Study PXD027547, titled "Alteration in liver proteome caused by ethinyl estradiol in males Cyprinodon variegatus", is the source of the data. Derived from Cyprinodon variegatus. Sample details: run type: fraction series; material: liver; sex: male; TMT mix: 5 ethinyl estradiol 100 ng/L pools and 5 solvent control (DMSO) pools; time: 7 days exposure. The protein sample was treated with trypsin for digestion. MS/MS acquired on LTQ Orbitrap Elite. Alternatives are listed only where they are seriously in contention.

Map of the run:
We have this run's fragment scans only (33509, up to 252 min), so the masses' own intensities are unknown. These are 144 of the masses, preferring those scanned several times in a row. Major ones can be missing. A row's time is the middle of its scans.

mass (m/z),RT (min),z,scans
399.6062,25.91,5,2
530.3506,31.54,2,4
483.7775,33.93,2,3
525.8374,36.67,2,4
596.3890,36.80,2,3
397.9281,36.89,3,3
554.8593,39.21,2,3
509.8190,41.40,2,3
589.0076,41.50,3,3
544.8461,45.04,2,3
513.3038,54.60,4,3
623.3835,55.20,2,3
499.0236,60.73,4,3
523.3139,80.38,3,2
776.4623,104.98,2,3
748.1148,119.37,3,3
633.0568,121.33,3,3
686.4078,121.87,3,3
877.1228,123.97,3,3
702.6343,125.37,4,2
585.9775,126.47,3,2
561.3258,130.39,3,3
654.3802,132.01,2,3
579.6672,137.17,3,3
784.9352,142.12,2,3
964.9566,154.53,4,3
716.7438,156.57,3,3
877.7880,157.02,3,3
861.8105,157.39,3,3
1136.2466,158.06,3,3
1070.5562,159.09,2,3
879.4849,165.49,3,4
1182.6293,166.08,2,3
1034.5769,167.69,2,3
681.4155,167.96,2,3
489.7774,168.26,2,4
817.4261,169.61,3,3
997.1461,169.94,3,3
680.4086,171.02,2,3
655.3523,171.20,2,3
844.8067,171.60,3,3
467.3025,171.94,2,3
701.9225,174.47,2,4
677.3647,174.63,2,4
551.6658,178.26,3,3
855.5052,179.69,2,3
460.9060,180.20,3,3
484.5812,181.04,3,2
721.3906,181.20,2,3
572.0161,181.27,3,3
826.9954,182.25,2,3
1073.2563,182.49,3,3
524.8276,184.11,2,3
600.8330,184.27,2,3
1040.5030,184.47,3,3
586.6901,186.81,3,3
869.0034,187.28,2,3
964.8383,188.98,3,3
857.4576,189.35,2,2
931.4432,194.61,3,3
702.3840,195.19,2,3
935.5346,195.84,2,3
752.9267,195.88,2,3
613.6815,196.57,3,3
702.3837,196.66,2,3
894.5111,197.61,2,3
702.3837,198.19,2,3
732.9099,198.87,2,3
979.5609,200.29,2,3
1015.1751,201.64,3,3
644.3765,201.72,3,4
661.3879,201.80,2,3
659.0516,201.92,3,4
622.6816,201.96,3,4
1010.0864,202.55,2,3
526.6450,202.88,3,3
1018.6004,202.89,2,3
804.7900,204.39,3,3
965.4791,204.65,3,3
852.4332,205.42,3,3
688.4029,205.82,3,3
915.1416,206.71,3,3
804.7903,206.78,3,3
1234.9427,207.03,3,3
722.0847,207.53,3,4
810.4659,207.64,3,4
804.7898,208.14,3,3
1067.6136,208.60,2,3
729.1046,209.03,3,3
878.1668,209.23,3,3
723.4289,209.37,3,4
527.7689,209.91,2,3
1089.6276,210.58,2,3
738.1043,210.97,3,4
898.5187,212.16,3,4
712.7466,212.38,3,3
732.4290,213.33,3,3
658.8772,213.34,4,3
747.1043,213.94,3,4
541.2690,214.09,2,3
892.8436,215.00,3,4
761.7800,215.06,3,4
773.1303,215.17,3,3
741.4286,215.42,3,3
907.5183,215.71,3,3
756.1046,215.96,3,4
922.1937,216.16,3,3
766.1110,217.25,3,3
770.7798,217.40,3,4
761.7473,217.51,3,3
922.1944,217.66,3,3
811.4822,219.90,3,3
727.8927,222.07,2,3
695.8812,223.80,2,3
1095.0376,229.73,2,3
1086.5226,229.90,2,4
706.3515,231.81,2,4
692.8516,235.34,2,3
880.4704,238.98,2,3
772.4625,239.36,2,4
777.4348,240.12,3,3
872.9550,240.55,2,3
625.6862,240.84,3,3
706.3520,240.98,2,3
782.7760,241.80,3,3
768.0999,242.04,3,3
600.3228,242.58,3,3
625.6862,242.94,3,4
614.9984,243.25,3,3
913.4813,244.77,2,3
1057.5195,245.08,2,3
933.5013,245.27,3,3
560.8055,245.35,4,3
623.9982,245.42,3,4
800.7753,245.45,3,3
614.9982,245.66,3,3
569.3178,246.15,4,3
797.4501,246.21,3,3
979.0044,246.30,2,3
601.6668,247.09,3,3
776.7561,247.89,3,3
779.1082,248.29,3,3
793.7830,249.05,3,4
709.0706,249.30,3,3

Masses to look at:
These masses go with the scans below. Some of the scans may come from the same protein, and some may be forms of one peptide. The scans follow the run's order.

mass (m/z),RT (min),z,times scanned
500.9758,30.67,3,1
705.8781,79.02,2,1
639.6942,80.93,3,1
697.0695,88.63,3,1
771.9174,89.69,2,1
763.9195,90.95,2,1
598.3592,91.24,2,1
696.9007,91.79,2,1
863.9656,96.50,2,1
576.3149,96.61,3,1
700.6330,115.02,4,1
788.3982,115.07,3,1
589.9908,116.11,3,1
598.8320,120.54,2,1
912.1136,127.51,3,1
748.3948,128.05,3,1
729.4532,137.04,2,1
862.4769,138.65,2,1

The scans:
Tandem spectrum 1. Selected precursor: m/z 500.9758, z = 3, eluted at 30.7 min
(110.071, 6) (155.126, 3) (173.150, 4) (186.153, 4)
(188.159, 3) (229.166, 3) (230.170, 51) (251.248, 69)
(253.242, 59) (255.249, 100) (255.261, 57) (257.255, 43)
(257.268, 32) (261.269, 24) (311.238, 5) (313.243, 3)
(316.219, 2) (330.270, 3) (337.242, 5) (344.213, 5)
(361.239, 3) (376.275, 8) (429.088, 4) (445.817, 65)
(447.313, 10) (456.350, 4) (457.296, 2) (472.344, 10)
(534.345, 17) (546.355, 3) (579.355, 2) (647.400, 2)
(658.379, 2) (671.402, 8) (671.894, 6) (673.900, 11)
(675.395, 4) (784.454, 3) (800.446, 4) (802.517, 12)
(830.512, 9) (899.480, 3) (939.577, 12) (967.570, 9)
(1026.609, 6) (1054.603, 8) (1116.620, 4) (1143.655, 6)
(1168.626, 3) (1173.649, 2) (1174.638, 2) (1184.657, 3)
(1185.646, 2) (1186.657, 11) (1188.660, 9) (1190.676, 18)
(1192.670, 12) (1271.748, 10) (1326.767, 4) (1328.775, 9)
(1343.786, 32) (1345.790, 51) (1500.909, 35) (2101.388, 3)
What each peak is: 110.071 [imm H], 230.170 [intact tag], 316.219 [a1], 344.213 [b1], 376.275 [y1], 447.313 [y2], 534.345 [y3], 579.355 [y6^2], 671.402 [y4], 800.446 [y5], 802.517 [a3], 830.512 [b3], 939.577 [a4], 967.570 [b4], 1026.609 [a5], 1054.603 [b5], 1500.909 [p]
Ranked matches:
#1 [TMT6plex]-NK[TMT6plex]EHSAK[TMT6plex] (prob. 90%)
Protein: D-dopachrome decarboxylase (A0A3Q2CSB7)

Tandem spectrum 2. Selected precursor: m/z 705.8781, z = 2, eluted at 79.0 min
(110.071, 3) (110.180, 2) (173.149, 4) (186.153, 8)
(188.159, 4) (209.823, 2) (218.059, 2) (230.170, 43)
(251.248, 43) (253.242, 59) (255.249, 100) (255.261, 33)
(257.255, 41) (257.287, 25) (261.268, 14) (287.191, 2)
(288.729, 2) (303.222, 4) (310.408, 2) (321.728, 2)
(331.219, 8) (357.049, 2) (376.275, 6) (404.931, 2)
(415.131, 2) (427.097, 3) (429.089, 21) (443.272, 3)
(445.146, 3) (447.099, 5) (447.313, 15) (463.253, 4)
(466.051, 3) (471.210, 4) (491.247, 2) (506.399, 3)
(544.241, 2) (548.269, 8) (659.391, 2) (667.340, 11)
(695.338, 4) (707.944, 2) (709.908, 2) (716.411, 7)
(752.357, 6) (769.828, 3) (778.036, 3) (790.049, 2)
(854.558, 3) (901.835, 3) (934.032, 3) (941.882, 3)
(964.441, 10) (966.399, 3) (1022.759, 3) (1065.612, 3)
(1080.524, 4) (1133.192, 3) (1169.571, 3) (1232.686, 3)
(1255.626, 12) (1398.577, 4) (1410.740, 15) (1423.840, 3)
What each peak is: 230.170 [intact tag], 303.222 [a1], 331.219 [b1], 376.275 [y1], 447.313 [y2], 463.253 [a2], 491.247 [b2], 548.269 [b3], 659.391 [y4], 667.340 [a4], 695.338 [b4], 716.411 [y5], 752.357 [b5], 964.441 [b7], 1080.524 [y8], 1410.740 [p]
Ranked matches:
#1 [TMT6plex]-TC[Carbamidomethyl]GFGPDAK[TMT6plex] (prob. 90%)
Protein: Phosphoribosylformylglycinamidine synthase (A0A3Q2CY86)

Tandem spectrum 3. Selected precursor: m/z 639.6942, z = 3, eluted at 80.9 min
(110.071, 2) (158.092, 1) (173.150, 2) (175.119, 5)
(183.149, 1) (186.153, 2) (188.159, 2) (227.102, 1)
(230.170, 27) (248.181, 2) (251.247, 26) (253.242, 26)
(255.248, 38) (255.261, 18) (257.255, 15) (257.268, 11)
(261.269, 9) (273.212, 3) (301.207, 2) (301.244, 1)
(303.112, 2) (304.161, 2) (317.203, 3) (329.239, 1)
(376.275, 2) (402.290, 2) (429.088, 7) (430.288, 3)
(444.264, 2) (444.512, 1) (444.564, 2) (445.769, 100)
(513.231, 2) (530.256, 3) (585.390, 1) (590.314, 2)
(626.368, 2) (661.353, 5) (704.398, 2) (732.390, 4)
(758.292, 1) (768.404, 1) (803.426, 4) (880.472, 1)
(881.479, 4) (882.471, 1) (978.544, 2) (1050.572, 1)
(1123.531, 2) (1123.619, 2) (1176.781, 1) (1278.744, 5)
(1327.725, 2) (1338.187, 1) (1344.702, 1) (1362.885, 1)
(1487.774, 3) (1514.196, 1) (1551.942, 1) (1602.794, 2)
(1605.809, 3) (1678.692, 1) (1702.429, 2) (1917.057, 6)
What each peak is: 158.092 [y1-NH3], 175.119 [y1], 230.170 [intact tag], 304.161 [y2], 317.203 [b1], 402.290 [a2], 430.288 [b2], 444.264 [y5^2], 513.231 [y4-NH3], 530.256 [y4], 590.314 [b3], 661.353 [b4], 704.398 [a5], 732.390 [b5], 803.426 [b6], 1487.774 [y11], 1917.057 [p]
Ranked matches:
#1 [TMT6plex]-SIC[Carbamidomethyl]AAALNK[TMT6plex]PEER (prob. 90%)
Protein: D-dopachrome decarboxylase (A0A3Q2CSB7)

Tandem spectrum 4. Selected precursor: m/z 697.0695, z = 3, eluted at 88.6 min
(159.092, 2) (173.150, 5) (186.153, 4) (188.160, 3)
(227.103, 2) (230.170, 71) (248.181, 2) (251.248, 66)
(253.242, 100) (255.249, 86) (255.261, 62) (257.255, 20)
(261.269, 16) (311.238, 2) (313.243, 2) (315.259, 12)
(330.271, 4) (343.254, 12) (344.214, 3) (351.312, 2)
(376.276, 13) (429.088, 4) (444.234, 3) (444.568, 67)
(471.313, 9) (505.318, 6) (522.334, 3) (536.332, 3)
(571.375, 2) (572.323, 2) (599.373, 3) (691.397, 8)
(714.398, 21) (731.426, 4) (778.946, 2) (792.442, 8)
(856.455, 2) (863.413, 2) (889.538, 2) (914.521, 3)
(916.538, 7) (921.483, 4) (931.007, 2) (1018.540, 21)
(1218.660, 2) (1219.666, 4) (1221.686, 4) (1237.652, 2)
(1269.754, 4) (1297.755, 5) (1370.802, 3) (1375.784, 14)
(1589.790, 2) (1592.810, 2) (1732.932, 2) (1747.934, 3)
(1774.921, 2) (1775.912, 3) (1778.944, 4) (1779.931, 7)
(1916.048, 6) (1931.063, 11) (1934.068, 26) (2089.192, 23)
What each peak is: 159.092 [imm W], 230.170 [intact tag], 315.259 [a1], 343.254 [b1], 376.276 [y1], 471.313 [b2], 505.318 [y2], 536.332 [b5^2], 571.375 [a3], 599.373 [b3], 691.397 [y3], 714.398 [b4], 792.442 [y4], 921.483 [y5], 1018.540 [y6], 1269.754 [a7], 1297.755 [b7], 2089.192 [p]
Ranked matches:
#1 [TMT6plex]-IQQDK[TMT6plex]PETWEK[TMT6plex] (prob. 99%)
Protein: Methylsterol monooxygenase 1 (A0A3Q2CQU7)

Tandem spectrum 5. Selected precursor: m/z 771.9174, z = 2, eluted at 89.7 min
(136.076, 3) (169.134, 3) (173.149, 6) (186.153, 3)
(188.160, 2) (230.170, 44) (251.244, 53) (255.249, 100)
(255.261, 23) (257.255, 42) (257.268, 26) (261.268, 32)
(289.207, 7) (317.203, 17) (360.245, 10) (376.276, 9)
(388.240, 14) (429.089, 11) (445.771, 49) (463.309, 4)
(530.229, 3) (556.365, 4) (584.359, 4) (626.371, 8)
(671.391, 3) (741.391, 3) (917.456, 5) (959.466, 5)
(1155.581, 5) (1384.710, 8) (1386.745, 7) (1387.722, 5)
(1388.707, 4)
What each peak is: 136.076 [imm Y], 230.170 [intact tag], 289.207 [a1], 317.203 [b1], 360.245 [a2], 376.276 [y1], 388.240 [b2], 463.309 [y2], 556.365 [a4], 584.359 [b4], 626.371 [y3], 741.391 [y4], 917.456 [b7], 959.466 [y6], 1155.581 [y8]
Ranked matches:
#1 [TMT6plex]-SAPVAM[Oxidation]DYSK[TMT6plex] (prob. 99%)
Protein: Aldehyde dehydrogenase 16 family, member A1 (A0A3Q2FW60)

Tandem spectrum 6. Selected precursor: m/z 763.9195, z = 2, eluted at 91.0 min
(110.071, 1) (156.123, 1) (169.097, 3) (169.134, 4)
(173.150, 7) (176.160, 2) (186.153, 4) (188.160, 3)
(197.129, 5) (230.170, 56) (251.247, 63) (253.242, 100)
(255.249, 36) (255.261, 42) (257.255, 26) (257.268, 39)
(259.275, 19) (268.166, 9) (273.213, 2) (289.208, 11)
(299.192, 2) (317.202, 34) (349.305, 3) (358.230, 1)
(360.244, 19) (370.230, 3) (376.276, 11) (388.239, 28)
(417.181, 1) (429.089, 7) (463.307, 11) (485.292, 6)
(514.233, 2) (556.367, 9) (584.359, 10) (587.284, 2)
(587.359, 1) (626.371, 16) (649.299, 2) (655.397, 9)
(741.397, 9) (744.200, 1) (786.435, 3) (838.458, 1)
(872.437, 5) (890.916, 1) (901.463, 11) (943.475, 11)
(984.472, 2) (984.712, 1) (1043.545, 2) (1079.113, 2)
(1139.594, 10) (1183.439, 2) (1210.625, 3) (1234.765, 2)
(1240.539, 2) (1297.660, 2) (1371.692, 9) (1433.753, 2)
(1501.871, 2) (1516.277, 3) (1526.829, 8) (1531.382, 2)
Relative to scan 5, the neutral mass is about 16.00 Da lighter. The peaks in common include that scan's b1, b2, b4, y1, y2, y3 and y4. Moved by the same mass: scan 5's b7 to 901.463, y6 to 943.475, y8 to 1139.594.
What each peak is: 230.170 [intact tag], 268.166 [internal APV], 289.208 [a1], 317.202 [b1], 360.244 [a2], 370.230 [b2-H2O], 376.276 [y1], 388.239 [b2], 417.181 [internal VAMD], 463.307 [y2], 485.292 [b3], 514.233 [internal PVAMD], 556.367 [a4], 584.359 [b4], 626.371 [y3], 655.397 [b5], 741.397 [y4], 786.435 [b6], 872.437 [y5], 901.463 [b7], 943.475 [y6], 1139.594 [y8], 1210.625 [y9], 1526.829 [p]
Ranked matches:
#1 [TMT6plex]-SAPVAMDYSK[TMT6plex] (prob. 99%)
Protein: Aldehyde dehydrogenase 16 family, member A1 (A0A3Q2FW60)

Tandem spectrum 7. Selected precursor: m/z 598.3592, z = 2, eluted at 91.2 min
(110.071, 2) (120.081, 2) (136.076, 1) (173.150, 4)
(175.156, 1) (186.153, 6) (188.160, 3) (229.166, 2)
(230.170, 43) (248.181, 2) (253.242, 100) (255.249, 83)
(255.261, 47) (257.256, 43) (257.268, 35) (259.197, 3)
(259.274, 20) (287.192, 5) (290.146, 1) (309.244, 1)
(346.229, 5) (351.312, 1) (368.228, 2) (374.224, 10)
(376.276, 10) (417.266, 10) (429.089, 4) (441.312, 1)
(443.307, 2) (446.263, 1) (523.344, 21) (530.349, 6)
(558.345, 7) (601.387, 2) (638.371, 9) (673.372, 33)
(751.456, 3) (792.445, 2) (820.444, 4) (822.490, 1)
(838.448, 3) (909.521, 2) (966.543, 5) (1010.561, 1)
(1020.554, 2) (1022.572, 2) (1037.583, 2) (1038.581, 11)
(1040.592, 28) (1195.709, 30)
What each peak is: 120.081 [imm F], 230.170 [intact tag], 259.197 [a1], 287.192 [b1], 346.229 [a2], 374.224 [b2], 376.276 [y1], 417.266 [a3], 446.263 [y6-H2O^2], 523.344 [y2], 530.349 [a4], 558.345 [b4], 638.371 [y3], 673.372 [b5], 751.456 [y4], 792.445 [a6], 820.444 [b6], 822.490 [y5], 909.521 [y6], 1195.709 [p]
Ranked matches:
#1 [TMT6plex]-GSAIDFK[TMT6plex] (prob. 99%)
Protein: Carbonic anhydrase (A0A3Q2E7X8)

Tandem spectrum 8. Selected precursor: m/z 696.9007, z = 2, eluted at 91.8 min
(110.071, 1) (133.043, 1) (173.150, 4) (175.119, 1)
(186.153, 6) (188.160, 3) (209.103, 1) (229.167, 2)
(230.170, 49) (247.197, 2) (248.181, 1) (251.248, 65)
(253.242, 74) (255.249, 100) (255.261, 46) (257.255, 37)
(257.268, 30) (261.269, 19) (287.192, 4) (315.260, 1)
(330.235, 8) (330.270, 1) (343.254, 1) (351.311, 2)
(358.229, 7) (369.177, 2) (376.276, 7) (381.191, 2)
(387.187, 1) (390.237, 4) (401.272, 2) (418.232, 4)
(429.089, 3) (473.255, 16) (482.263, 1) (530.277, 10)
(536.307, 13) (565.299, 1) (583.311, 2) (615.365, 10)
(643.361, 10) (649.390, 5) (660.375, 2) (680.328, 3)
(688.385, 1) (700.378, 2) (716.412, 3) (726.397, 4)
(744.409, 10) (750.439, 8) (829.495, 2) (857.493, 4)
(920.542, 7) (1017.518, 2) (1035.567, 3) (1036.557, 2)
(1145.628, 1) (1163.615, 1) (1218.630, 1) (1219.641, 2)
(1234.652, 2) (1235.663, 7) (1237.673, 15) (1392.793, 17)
What each peak is: 133.043 [imm C(cam)], 230.170 [intact tag], 330.235 [a1], 358.229 [b1], 376.276 [y1], 473.255 [b2], 530.277 [b3], 536.307 [y2], 615.365 [a4], 643.361 [b4], 649.390 [y3], 688.385 [p-NH3^2], 716.412 [a5], 726.397 [b5-H2O], 744.409 [b5], 750.439 [y4], 829.495 [a6], 857.493 [b6], 920.542 [y6], 1017.518 [b7], 1035.567 [y7], 1392.793 [p]
Ranked matches:
#1 [TMT6plex]-QDGLTLC[Carbamidomethyl]K[TMT6plex] (prob. 99%)
Protein: Aldehyde dehydrogenase 16 family, member A1 (A0A3Q2FW60)

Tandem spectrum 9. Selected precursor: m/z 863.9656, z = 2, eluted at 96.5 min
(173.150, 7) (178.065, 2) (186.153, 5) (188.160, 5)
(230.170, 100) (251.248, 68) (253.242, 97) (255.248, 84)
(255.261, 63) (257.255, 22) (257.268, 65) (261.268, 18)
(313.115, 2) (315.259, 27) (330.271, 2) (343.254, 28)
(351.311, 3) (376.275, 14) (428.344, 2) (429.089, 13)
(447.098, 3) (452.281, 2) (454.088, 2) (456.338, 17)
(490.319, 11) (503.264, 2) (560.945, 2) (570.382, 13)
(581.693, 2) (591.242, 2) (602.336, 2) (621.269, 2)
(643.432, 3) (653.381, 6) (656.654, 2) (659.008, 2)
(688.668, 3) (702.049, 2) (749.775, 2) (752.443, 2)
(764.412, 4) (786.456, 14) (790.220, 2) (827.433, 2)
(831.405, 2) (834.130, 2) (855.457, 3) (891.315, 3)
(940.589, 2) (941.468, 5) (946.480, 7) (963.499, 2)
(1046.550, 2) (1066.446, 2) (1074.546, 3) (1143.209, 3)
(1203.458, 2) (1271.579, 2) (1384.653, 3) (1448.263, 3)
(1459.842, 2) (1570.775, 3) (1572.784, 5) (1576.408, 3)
What each peak is: 230.170 [intact tag], 315.259 [a1], 343.254 [b1], 376.275 [y1], 428.344 [a2], 456.338 [b2], 490.319 [y2], 570.382 [b3], 653.381 [y3], 764.412 [y4-NH3], 786.456 [b5], 855.457 [p-NH3^2], 941.468 [y5], 946.480 [b6], 1046.550 [a7], 1074.546 [b7], 1271.579 [y8]
Ranked matches:
#1 [TMT6plex]-LLNTDC[Carbamidomethyl]QYNK[TMT6plex] (prob. 99%)
Protein: Methylsterol monooxygenase 1 (A0A3Q2CQU7)

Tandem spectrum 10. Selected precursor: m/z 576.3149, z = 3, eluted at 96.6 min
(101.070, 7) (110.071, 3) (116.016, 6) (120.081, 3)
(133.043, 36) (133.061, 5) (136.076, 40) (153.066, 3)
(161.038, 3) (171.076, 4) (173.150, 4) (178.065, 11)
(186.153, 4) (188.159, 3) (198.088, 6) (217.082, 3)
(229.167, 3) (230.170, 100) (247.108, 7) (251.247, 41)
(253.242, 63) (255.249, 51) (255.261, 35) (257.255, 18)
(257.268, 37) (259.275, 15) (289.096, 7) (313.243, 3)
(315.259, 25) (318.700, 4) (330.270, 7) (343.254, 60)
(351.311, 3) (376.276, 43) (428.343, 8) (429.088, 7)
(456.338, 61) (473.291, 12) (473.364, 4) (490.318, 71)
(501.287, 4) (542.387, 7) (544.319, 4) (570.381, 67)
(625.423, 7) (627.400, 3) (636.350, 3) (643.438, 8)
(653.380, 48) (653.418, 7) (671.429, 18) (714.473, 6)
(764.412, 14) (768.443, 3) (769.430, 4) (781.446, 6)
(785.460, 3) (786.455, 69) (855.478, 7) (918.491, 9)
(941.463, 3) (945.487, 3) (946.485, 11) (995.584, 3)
The same neutral mass as scan 9, in a different charge state and at about the same time. The peaks in common include that scan's b2, b3, b5, b6, y1, y2, y3 and y5.
What each peak is: 101.070 [imm Q], 133.043 [imm C(cam)], 136.076 [imm Y], 217.082 [internal TD], 230.170 [intact tag], 289.096 [internal C[Carbamidomethyl]Q], 315.259 [a1], 343.254 [b1], 376.276 [y1], 428.343 [a2], 456.338 [b2], 473.291 [y2-NH3], 490.318 [y2], 542.387 [a3], 570.381 [b3], 636.350 [y3-NH3], 643.438 [a4], 653.380 [y3], 653.418 [b4-H2O], 671.429 [b4], 764.412 [y4-NH3], 768.443 [b5-H2O], 769.430 [b5-NH3], 781.446 [y4], 786.455 [b5], 918.491 [a6], 941.463 [y5], 946.485 [b6]
Ranked matches:
#1 [TMT6plex]-LLNTDC[Carbamidomethyl]QYNK[TMT6plex] (prob. 99%)
Protein: Methylsterol monooxygenase 1 (A0A3Q2CQU7)

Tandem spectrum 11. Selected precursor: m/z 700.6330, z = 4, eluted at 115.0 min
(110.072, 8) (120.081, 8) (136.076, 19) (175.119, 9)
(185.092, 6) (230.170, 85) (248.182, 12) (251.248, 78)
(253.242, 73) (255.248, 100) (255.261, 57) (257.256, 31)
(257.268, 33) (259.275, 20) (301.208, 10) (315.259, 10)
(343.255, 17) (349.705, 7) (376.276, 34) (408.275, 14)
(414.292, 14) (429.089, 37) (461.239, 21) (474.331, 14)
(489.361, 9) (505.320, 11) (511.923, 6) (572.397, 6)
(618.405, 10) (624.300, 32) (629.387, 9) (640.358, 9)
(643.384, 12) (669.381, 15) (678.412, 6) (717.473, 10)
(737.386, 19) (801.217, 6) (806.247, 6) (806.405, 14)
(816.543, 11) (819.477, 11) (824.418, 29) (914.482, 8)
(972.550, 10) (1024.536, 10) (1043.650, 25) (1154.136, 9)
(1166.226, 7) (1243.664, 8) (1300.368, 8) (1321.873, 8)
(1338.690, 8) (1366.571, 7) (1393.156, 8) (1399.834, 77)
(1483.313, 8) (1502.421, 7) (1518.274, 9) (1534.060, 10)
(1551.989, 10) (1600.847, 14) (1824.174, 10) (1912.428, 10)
What each peak is: 136.076 [imm Y], 230.170 [intact tag], 301.208 [b1], 376.276 [y1], 461.239 [b2], 505.320 [y2], 624.300 [b3], 737.386 [b4], 806.405 [b5-H2O], 824.418 [b5], 1024.536 [b7]
Ranked matches:
#1 [TMT6plex]-AC[Carbamidomethyl]YLSLSPQK[TMT6plex]DETLETEK[TMT6plex] (prob. 90%)
Protein: Actin related protein 1B (A0A3Q2DY54)

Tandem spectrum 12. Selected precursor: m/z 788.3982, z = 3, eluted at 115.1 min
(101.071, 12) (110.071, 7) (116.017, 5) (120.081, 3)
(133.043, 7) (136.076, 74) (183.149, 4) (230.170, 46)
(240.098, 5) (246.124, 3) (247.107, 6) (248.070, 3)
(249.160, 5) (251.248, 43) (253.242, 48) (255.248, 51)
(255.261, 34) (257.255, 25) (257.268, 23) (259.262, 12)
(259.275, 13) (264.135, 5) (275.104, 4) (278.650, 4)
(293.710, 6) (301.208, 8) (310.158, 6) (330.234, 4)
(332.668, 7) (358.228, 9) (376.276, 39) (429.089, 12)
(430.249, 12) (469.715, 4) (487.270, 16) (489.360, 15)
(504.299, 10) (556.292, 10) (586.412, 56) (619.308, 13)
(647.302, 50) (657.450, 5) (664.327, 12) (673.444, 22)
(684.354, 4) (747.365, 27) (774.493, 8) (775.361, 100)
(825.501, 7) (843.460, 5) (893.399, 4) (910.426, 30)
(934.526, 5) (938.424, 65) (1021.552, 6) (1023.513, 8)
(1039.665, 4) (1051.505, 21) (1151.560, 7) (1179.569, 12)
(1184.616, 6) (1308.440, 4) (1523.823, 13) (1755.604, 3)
What each peak is: 101.071 [imm Q], 133.043 [imm C(cam)], 136.076 [imm Y], 230.170 [intact tag], 248.070 [internal SC[Carbamidomethyl]], 293.710 [y3^2], 301.208 [b1], 376.276 [y1], 430.249 [b2], 487.270 [b3], 489.360 [y2], 586.412 [y3], 619.308 [a4], 647.302 [b4], 673.444 [y4], 747.365 [a5], 774.493 [y5], 775.361 [b5], 910.426 [a6], 934.526 [y6], 938.424 [b6], 1021.552 [y7], 1023.513 [a7], 1051.505 [b7], 1179.569 [b8], 1184.616 [y8]
Ranked matches:
#1 [TMT6plex]-AEGC[Carbamidomethyl]QYLQYSC[Carbamidomethyl]TSPLK[TMT6plex] (prob. 99%)
Protein: Aldehyde dehydrogenase 16 family, member A1 (A0A3Q2FW60)

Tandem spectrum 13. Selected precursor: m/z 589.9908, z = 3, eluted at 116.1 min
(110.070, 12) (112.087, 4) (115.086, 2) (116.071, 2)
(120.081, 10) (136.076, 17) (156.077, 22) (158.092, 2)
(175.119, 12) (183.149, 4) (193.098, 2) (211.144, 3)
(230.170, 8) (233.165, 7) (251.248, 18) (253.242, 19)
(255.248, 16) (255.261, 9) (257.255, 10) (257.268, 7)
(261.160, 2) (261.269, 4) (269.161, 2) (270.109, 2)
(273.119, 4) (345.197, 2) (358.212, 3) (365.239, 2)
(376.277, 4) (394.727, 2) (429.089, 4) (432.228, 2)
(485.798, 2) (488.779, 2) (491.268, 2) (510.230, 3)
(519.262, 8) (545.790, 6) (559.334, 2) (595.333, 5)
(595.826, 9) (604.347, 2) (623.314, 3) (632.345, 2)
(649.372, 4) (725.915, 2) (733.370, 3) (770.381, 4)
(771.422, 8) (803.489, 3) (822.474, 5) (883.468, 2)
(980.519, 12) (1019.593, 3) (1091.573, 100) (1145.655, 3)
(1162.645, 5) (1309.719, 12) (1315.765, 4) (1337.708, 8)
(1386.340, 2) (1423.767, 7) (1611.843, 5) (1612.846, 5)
What each peak is: 112.087 [imm R-NH3], 120.081 [imm F], 136.076 [imm Y], 158.092 [y1-NH3], 175.119 [y1], 230.170 [intact tag], 273.119 [y2-NH3], 345.197 [b1], 358.212 [internal PIF], 394.727 [b5^2], 432.228 [b2], 491.268 [a3], 510.230 [y4], 519.262 [b3], 604.347 [a4], 623.314 [y5], 632.345 [b4], 649.372 [b10-H2O^2], 770.381 [y6], 771.422 [b5-NH3], 883.468 [y7], 980.519 [y8], 1145.655 [b8], 1315.765 [b10], 1423.767 [y12]
Ranked matches:
#1 [TMT6plex]-DSSLRPIFLGYDR (prob. 99%)
Protein: Carbonic anhydrase (A0A3Q2E7X8)

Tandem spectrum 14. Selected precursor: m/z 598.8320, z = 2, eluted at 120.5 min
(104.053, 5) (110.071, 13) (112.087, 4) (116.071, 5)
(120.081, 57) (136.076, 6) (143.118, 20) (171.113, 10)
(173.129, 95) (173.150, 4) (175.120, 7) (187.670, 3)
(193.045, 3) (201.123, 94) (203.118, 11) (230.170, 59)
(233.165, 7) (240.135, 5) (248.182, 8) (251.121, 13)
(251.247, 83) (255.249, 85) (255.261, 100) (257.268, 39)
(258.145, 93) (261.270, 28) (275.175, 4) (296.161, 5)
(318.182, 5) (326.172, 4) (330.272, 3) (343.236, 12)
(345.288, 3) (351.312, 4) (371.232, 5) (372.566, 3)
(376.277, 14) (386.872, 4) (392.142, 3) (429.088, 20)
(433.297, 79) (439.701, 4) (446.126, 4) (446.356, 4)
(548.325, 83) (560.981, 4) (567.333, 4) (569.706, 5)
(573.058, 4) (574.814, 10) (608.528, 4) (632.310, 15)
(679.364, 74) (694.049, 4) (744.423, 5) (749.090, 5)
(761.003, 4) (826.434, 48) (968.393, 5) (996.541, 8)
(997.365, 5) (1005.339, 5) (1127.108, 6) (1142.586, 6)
What each peak is: 104.053 [imm M], 120.081 [imm F], 143.118 [internal LG-CO], 171.113 [internal LG], 173.129 [a2], 201.123 [b2], 230.170 [intact tag], 240.135 [b3-H2O], 258.145 [b3], 318.182 [internal GLF], 343.236 [a4], 371.232 [b4], 376.277 [y1], 433.297 [y2], 548.325 [y3], 679.364 [y4], 826.434 [y5], 996.541 [y7]
Ranked matches:
#1 SLGLFMDGK[TMT6plex] (prob. 99%)
Protein: Aldehyde dehydrogenase 16 family, member A1 (A0A3Q2FW60)

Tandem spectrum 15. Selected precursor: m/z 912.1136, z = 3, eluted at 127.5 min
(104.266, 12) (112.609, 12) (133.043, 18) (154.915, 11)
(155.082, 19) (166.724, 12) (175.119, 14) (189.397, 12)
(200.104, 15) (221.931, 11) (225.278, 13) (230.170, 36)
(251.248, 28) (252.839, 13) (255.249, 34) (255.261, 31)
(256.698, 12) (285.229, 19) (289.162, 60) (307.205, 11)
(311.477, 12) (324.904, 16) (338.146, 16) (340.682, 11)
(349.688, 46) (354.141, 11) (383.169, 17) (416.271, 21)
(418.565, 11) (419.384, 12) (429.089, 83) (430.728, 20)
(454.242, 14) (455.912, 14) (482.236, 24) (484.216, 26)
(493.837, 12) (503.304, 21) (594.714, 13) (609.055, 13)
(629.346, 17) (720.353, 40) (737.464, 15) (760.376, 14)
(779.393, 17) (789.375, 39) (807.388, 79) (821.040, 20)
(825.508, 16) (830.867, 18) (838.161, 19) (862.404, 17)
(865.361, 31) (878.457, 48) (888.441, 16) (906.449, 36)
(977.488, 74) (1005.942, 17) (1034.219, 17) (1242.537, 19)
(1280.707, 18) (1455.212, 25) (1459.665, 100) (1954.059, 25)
What each peak is: 133.043 [imm C(cam)], 175.119 [y1], 230.170 [intact tag], 289.162 [y3], 383.169 [internal PGGGN], 416.271 [b2], 482.236 [internal PGGGNV], 484.216 [y5-NH3], 503.304 [b3], 720.353 [b5], 779.393 [a6], 789.375 [b6-H2O], 807.388 [b6], 865.361 [y8], 878.457 [a7], 888.441 [b7-H2O], 906.449 [b7], 977.488 [b8], 1459.665 [y15]
Ranked matches:
#1 [TMT6plex]-SVSGC[Carbamidomethyl]SVAVQAPGGGNVLGFC[Carbamidomethyl]PDGGR (prob. 90%)
Protein: Aldehyde dehydrogenase 16 family, member A1 (A0A3Q2FW60)

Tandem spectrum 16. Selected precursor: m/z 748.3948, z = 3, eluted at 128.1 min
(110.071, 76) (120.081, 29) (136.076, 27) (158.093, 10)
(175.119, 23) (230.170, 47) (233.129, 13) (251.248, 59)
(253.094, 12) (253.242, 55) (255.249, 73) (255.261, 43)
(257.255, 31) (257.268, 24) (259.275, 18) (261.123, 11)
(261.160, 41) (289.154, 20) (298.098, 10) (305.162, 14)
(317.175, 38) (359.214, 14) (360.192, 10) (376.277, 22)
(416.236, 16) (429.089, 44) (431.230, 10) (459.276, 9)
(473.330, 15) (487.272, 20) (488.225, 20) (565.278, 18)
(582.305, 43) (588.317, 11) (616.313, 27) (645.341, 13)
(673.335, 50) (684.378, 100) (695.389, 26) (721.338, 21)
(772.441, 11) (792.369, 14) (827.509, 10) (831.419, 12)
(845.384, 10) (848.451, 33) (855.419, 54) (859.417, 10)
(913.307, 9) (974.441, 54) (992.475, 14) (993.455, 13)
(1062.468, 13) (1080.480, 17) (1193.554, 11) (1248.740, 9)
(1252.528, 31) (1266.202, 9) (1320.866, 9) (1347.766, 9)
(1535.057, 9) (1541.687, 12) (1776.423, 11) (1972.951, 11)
What each peak is: 120.081 [imm F], 230.170 [intact tag], 376.277 [y1], 473.330 [y2], 721.338 [b5], 772.441 [y5-H2O], 792.369 [b6], 993.455 [b8], 1062.468 [b9-H2O], 1080.480 [b9], 1193.554 [b10]
Ranked matches:
#1 [TMT6plex]-MSASDANSSIFLTDTPK[TMT6plex] (prob. 90%)
Protein: Tryptophan--tRNA ligase, cytoplasmic (A0A3Q2D3W6)

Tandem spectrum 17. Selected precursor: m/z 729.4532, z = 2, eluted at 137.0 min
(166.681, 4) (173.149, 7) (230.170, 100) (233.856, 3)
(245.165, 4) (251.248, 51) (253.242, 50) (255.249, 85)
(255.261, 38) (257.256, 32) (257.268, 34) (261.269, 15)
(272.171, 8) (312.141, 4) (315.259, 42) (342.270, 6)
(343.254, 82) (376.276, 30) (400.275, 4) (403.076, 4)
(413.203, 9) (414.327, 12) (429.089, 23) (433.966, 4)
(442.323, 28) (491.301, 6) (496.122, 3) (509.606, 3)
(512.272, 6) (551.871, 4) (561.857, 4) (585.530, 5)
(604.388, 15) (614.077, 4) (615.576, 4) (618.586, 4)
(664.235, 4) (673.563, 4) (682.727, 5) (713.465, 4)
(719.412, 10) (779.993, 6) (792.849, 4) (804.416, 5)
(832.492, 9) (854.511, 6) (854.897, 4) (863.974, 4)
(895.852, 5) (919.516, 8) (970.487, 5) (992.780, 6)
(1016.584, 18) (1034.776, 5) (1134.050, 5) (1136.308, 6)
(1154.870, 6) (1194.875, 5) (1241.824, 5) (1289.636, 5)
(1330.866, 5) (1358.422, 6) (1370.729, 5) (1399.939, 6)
What each peak is: 230.170 [intact tag], 315.259 [a1], 343.254 [b1], 376.276 [y1], 413.203 [internal PSLD], 414.327 [a2], 442.323 [b2], 491.301 [y2], 604.388 [y3], 719.412 [y4], 832.492 [y5], 854.511 [b6], 919.516 [y6], 1016.584 [y7]
Ranked matches:
#1 [TMT6plex]-LVPSLDLDK[TMT6plex] (prob. 99%)
Protein: ATG7 autophagy related 7 homolog (S. cerevisiae) (A0A3Q2E3D4)

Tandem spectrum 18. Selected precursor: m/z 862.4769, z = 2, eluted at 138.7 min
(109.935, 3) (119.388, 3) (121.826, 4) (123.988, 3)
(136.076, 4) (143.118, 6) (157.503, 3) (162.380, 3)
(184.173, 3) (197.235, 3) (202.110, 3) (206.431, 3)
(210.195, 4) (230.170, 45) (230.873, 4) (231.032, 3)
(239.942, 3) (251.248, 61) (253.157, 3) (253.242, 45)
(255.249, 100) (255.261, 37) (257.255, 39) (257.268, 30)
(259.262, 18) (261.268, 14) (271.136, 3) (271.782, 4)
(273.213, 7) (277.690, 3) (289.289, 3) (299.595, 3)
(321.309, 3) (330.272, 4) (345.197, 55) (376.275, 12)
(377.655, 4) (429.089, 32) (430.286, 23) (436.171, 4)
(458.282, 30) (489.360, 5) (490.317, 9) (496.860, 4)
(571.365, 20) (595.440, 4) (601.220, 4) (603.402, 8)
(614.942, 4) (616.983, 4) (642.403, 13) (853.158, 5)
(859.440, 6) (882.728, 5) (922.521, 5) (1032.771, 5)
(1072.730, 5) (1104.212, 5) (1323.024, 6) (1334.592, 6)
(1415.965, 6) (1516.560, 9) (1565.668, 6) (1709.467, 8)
What each peak is: 230.170 [intact tag], 345.197 [b1], 376.275 [y1], 430.286 [a2], 458.282 [b2], 490.317 [y2], 571.365 [b3], 603.402 [y3], 642.403 [b4], 922.521 [y6]
Ranked matches:
#1 [TMT6plex]-DIIAC[Carbamidomethyl]GFDLNK[TMT6plex] (prob. 99%)
Protein: Tryptophan--tRNA ligase, cytoplasmic (A0A3Q2D3W6)

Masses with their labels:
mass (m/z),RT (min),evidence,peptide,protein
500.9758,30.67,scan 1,[TMT6plex]-NK[TMT6plex]EHSAK[TMT6plex],D-dopachrome decarboxylase (A0A3Q2CSB7)
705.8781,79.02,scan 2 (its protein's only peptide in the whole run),[TMT6plex]-TC[Carbamidomethyl]GFGPDAK[TMT6plex],Phosphoribosylformylglycinamidine synthase (A0A3Q2CY86) (rests on one peptide)
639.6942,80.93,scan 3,[TMT6plex]-SIC[Carbamidomethyl]AAALNK[TMT6plex]PEER,D-dopachrome decarboxylase (A0A3Q2CSB7)
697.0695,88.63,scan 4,[TMT6plex]-IQQDK[TMT6plex]PETWEK[TMT6plex],Methylsterol monooxygenase 1 (A0A3Q2CQU7)
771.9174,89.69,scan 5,[TMT6plex]-SAPVAM[Oxidation]DYSK[TMT6plex],"Aldehyde dehydrogenase 16 family, member A1 (A0A3Q2FW60)"
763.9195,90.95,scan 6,[TMT6plex]-SAPVAMDYSK[TMT6plex],"Aldehyde dehydrogenase 16 family, member A1 (A0A3Q2FW60)"
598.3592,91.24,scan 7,[TMT6plex]-GSAIDFK[TMT6plex],Carbonic anhydrase (A0A3Q2E7X8)
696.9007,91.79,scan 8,[TMT6plex]-QDGLTLC[Carbamidomethyl]K[TMT6plex],"Aldehyde dehydrogenase 16 family, member A1 (A0A3Q2FW60)"
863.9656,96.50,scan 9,[TMT6plex]-LLNTDC[Carbamidomethyl]QYNK[TMT6plex],Methylsterol monooxygenase 1 (A0A3Q2CQU7)
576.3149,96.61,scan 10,[TMT6plex]-LLNTDC[Carbamidomethyl]QYNK[TMT6plex],Methylsterol monooxygenase 1 (A0A3Q2CQU7)
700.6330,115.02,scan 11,[TMT6plex]-AC[Carbamidomethyl]YLSLSPQK[TMT6plex]DETLETEK[TMT6plex],Actin related protein 1B (A0A3Q2DY54)
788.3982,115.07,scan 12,[TMT6plex]-AEGC[Carbamidomethyl]QYLQYSC[Carbamidomethyl]TSPLK[TMT6plex],"Aldehyde dehydrogenase 16 family, member A1 (A0A3Q2FW60)"
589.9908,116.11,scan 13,[TMT6plex]-DSSLRPIFLGYDR,Carbonic anhydrase (A0A3Q2E7X8)
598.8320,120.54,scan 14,SLGLFMDGK[TMT6plex],"Aldehyde dehydrogenase 16 family, member A1 (A0A3Q2FW60)"
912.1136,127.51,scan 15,[TMT6plex]-SVSGC[Carbamidomethyl]SVAVQAPGGGNVLGFC[Carbamidomethyl]PDGGR,"Aldehyde dehydrogenase 16 family, member A1 (A0A3Q2FW60)"
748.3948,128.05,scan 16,[TMT6plex]-MSASDANSSIFLTDTPK[TMT6plex],"Tryptophan--tRNA ligase, cytoplasmic (A0A3Q2D3W6)"
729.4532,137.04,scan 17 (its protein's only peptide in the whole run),[TMT6plex]-LVPSLDLDK[TMT6plex],ATG7 autophagy related 7 homolog (S. cerevisiae) (A0A3Q2E3D4) (rests on one peptide)
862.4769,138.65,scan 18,[TMT6plex]-DIIAC[Carbamidomethyl]GFDLNK[TMT6plex],"Tryptophan--tRNA ligase, cytoplasmic (A0A3Q2D3W6)"

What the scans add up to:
- Scans 1 and 3: 2 peptides of D-dopachrome decarboxylase (A0A3Q2CSB7). These scans cover residues 25-37 and 74-80 of its 118 residues.
- Scans 4, 9 and 10: 2 peptides of Methylsterol monooxygenase 1 (A0A3Q2CQU7). These scans cover residues 96-106 and 284-293 of its 304 residues.
- Scans 5, 6, 8, 12, 14 and 15: 5 peptides of Aldehyde dehydrogenase 16 family, member A1 (A0A3Q2FW60). These scans cover residues 37-45, 245-252, 475-484, 516-541 and 728-743 of its 788 residues.
- Scans 7 and 13: 2 peptides of Carbonic anhydrase (A0A3Q2E7X8). These scans cover residues 42-54 and 172-178 of its 262 residues.
- Scans 16 and 18: 2 peptides of Tryptophan--tRNA ligase, cytoplasmic (A0A3Q2D3W6). These scans cover residues 227-237 and 356-372 of its 476 residues.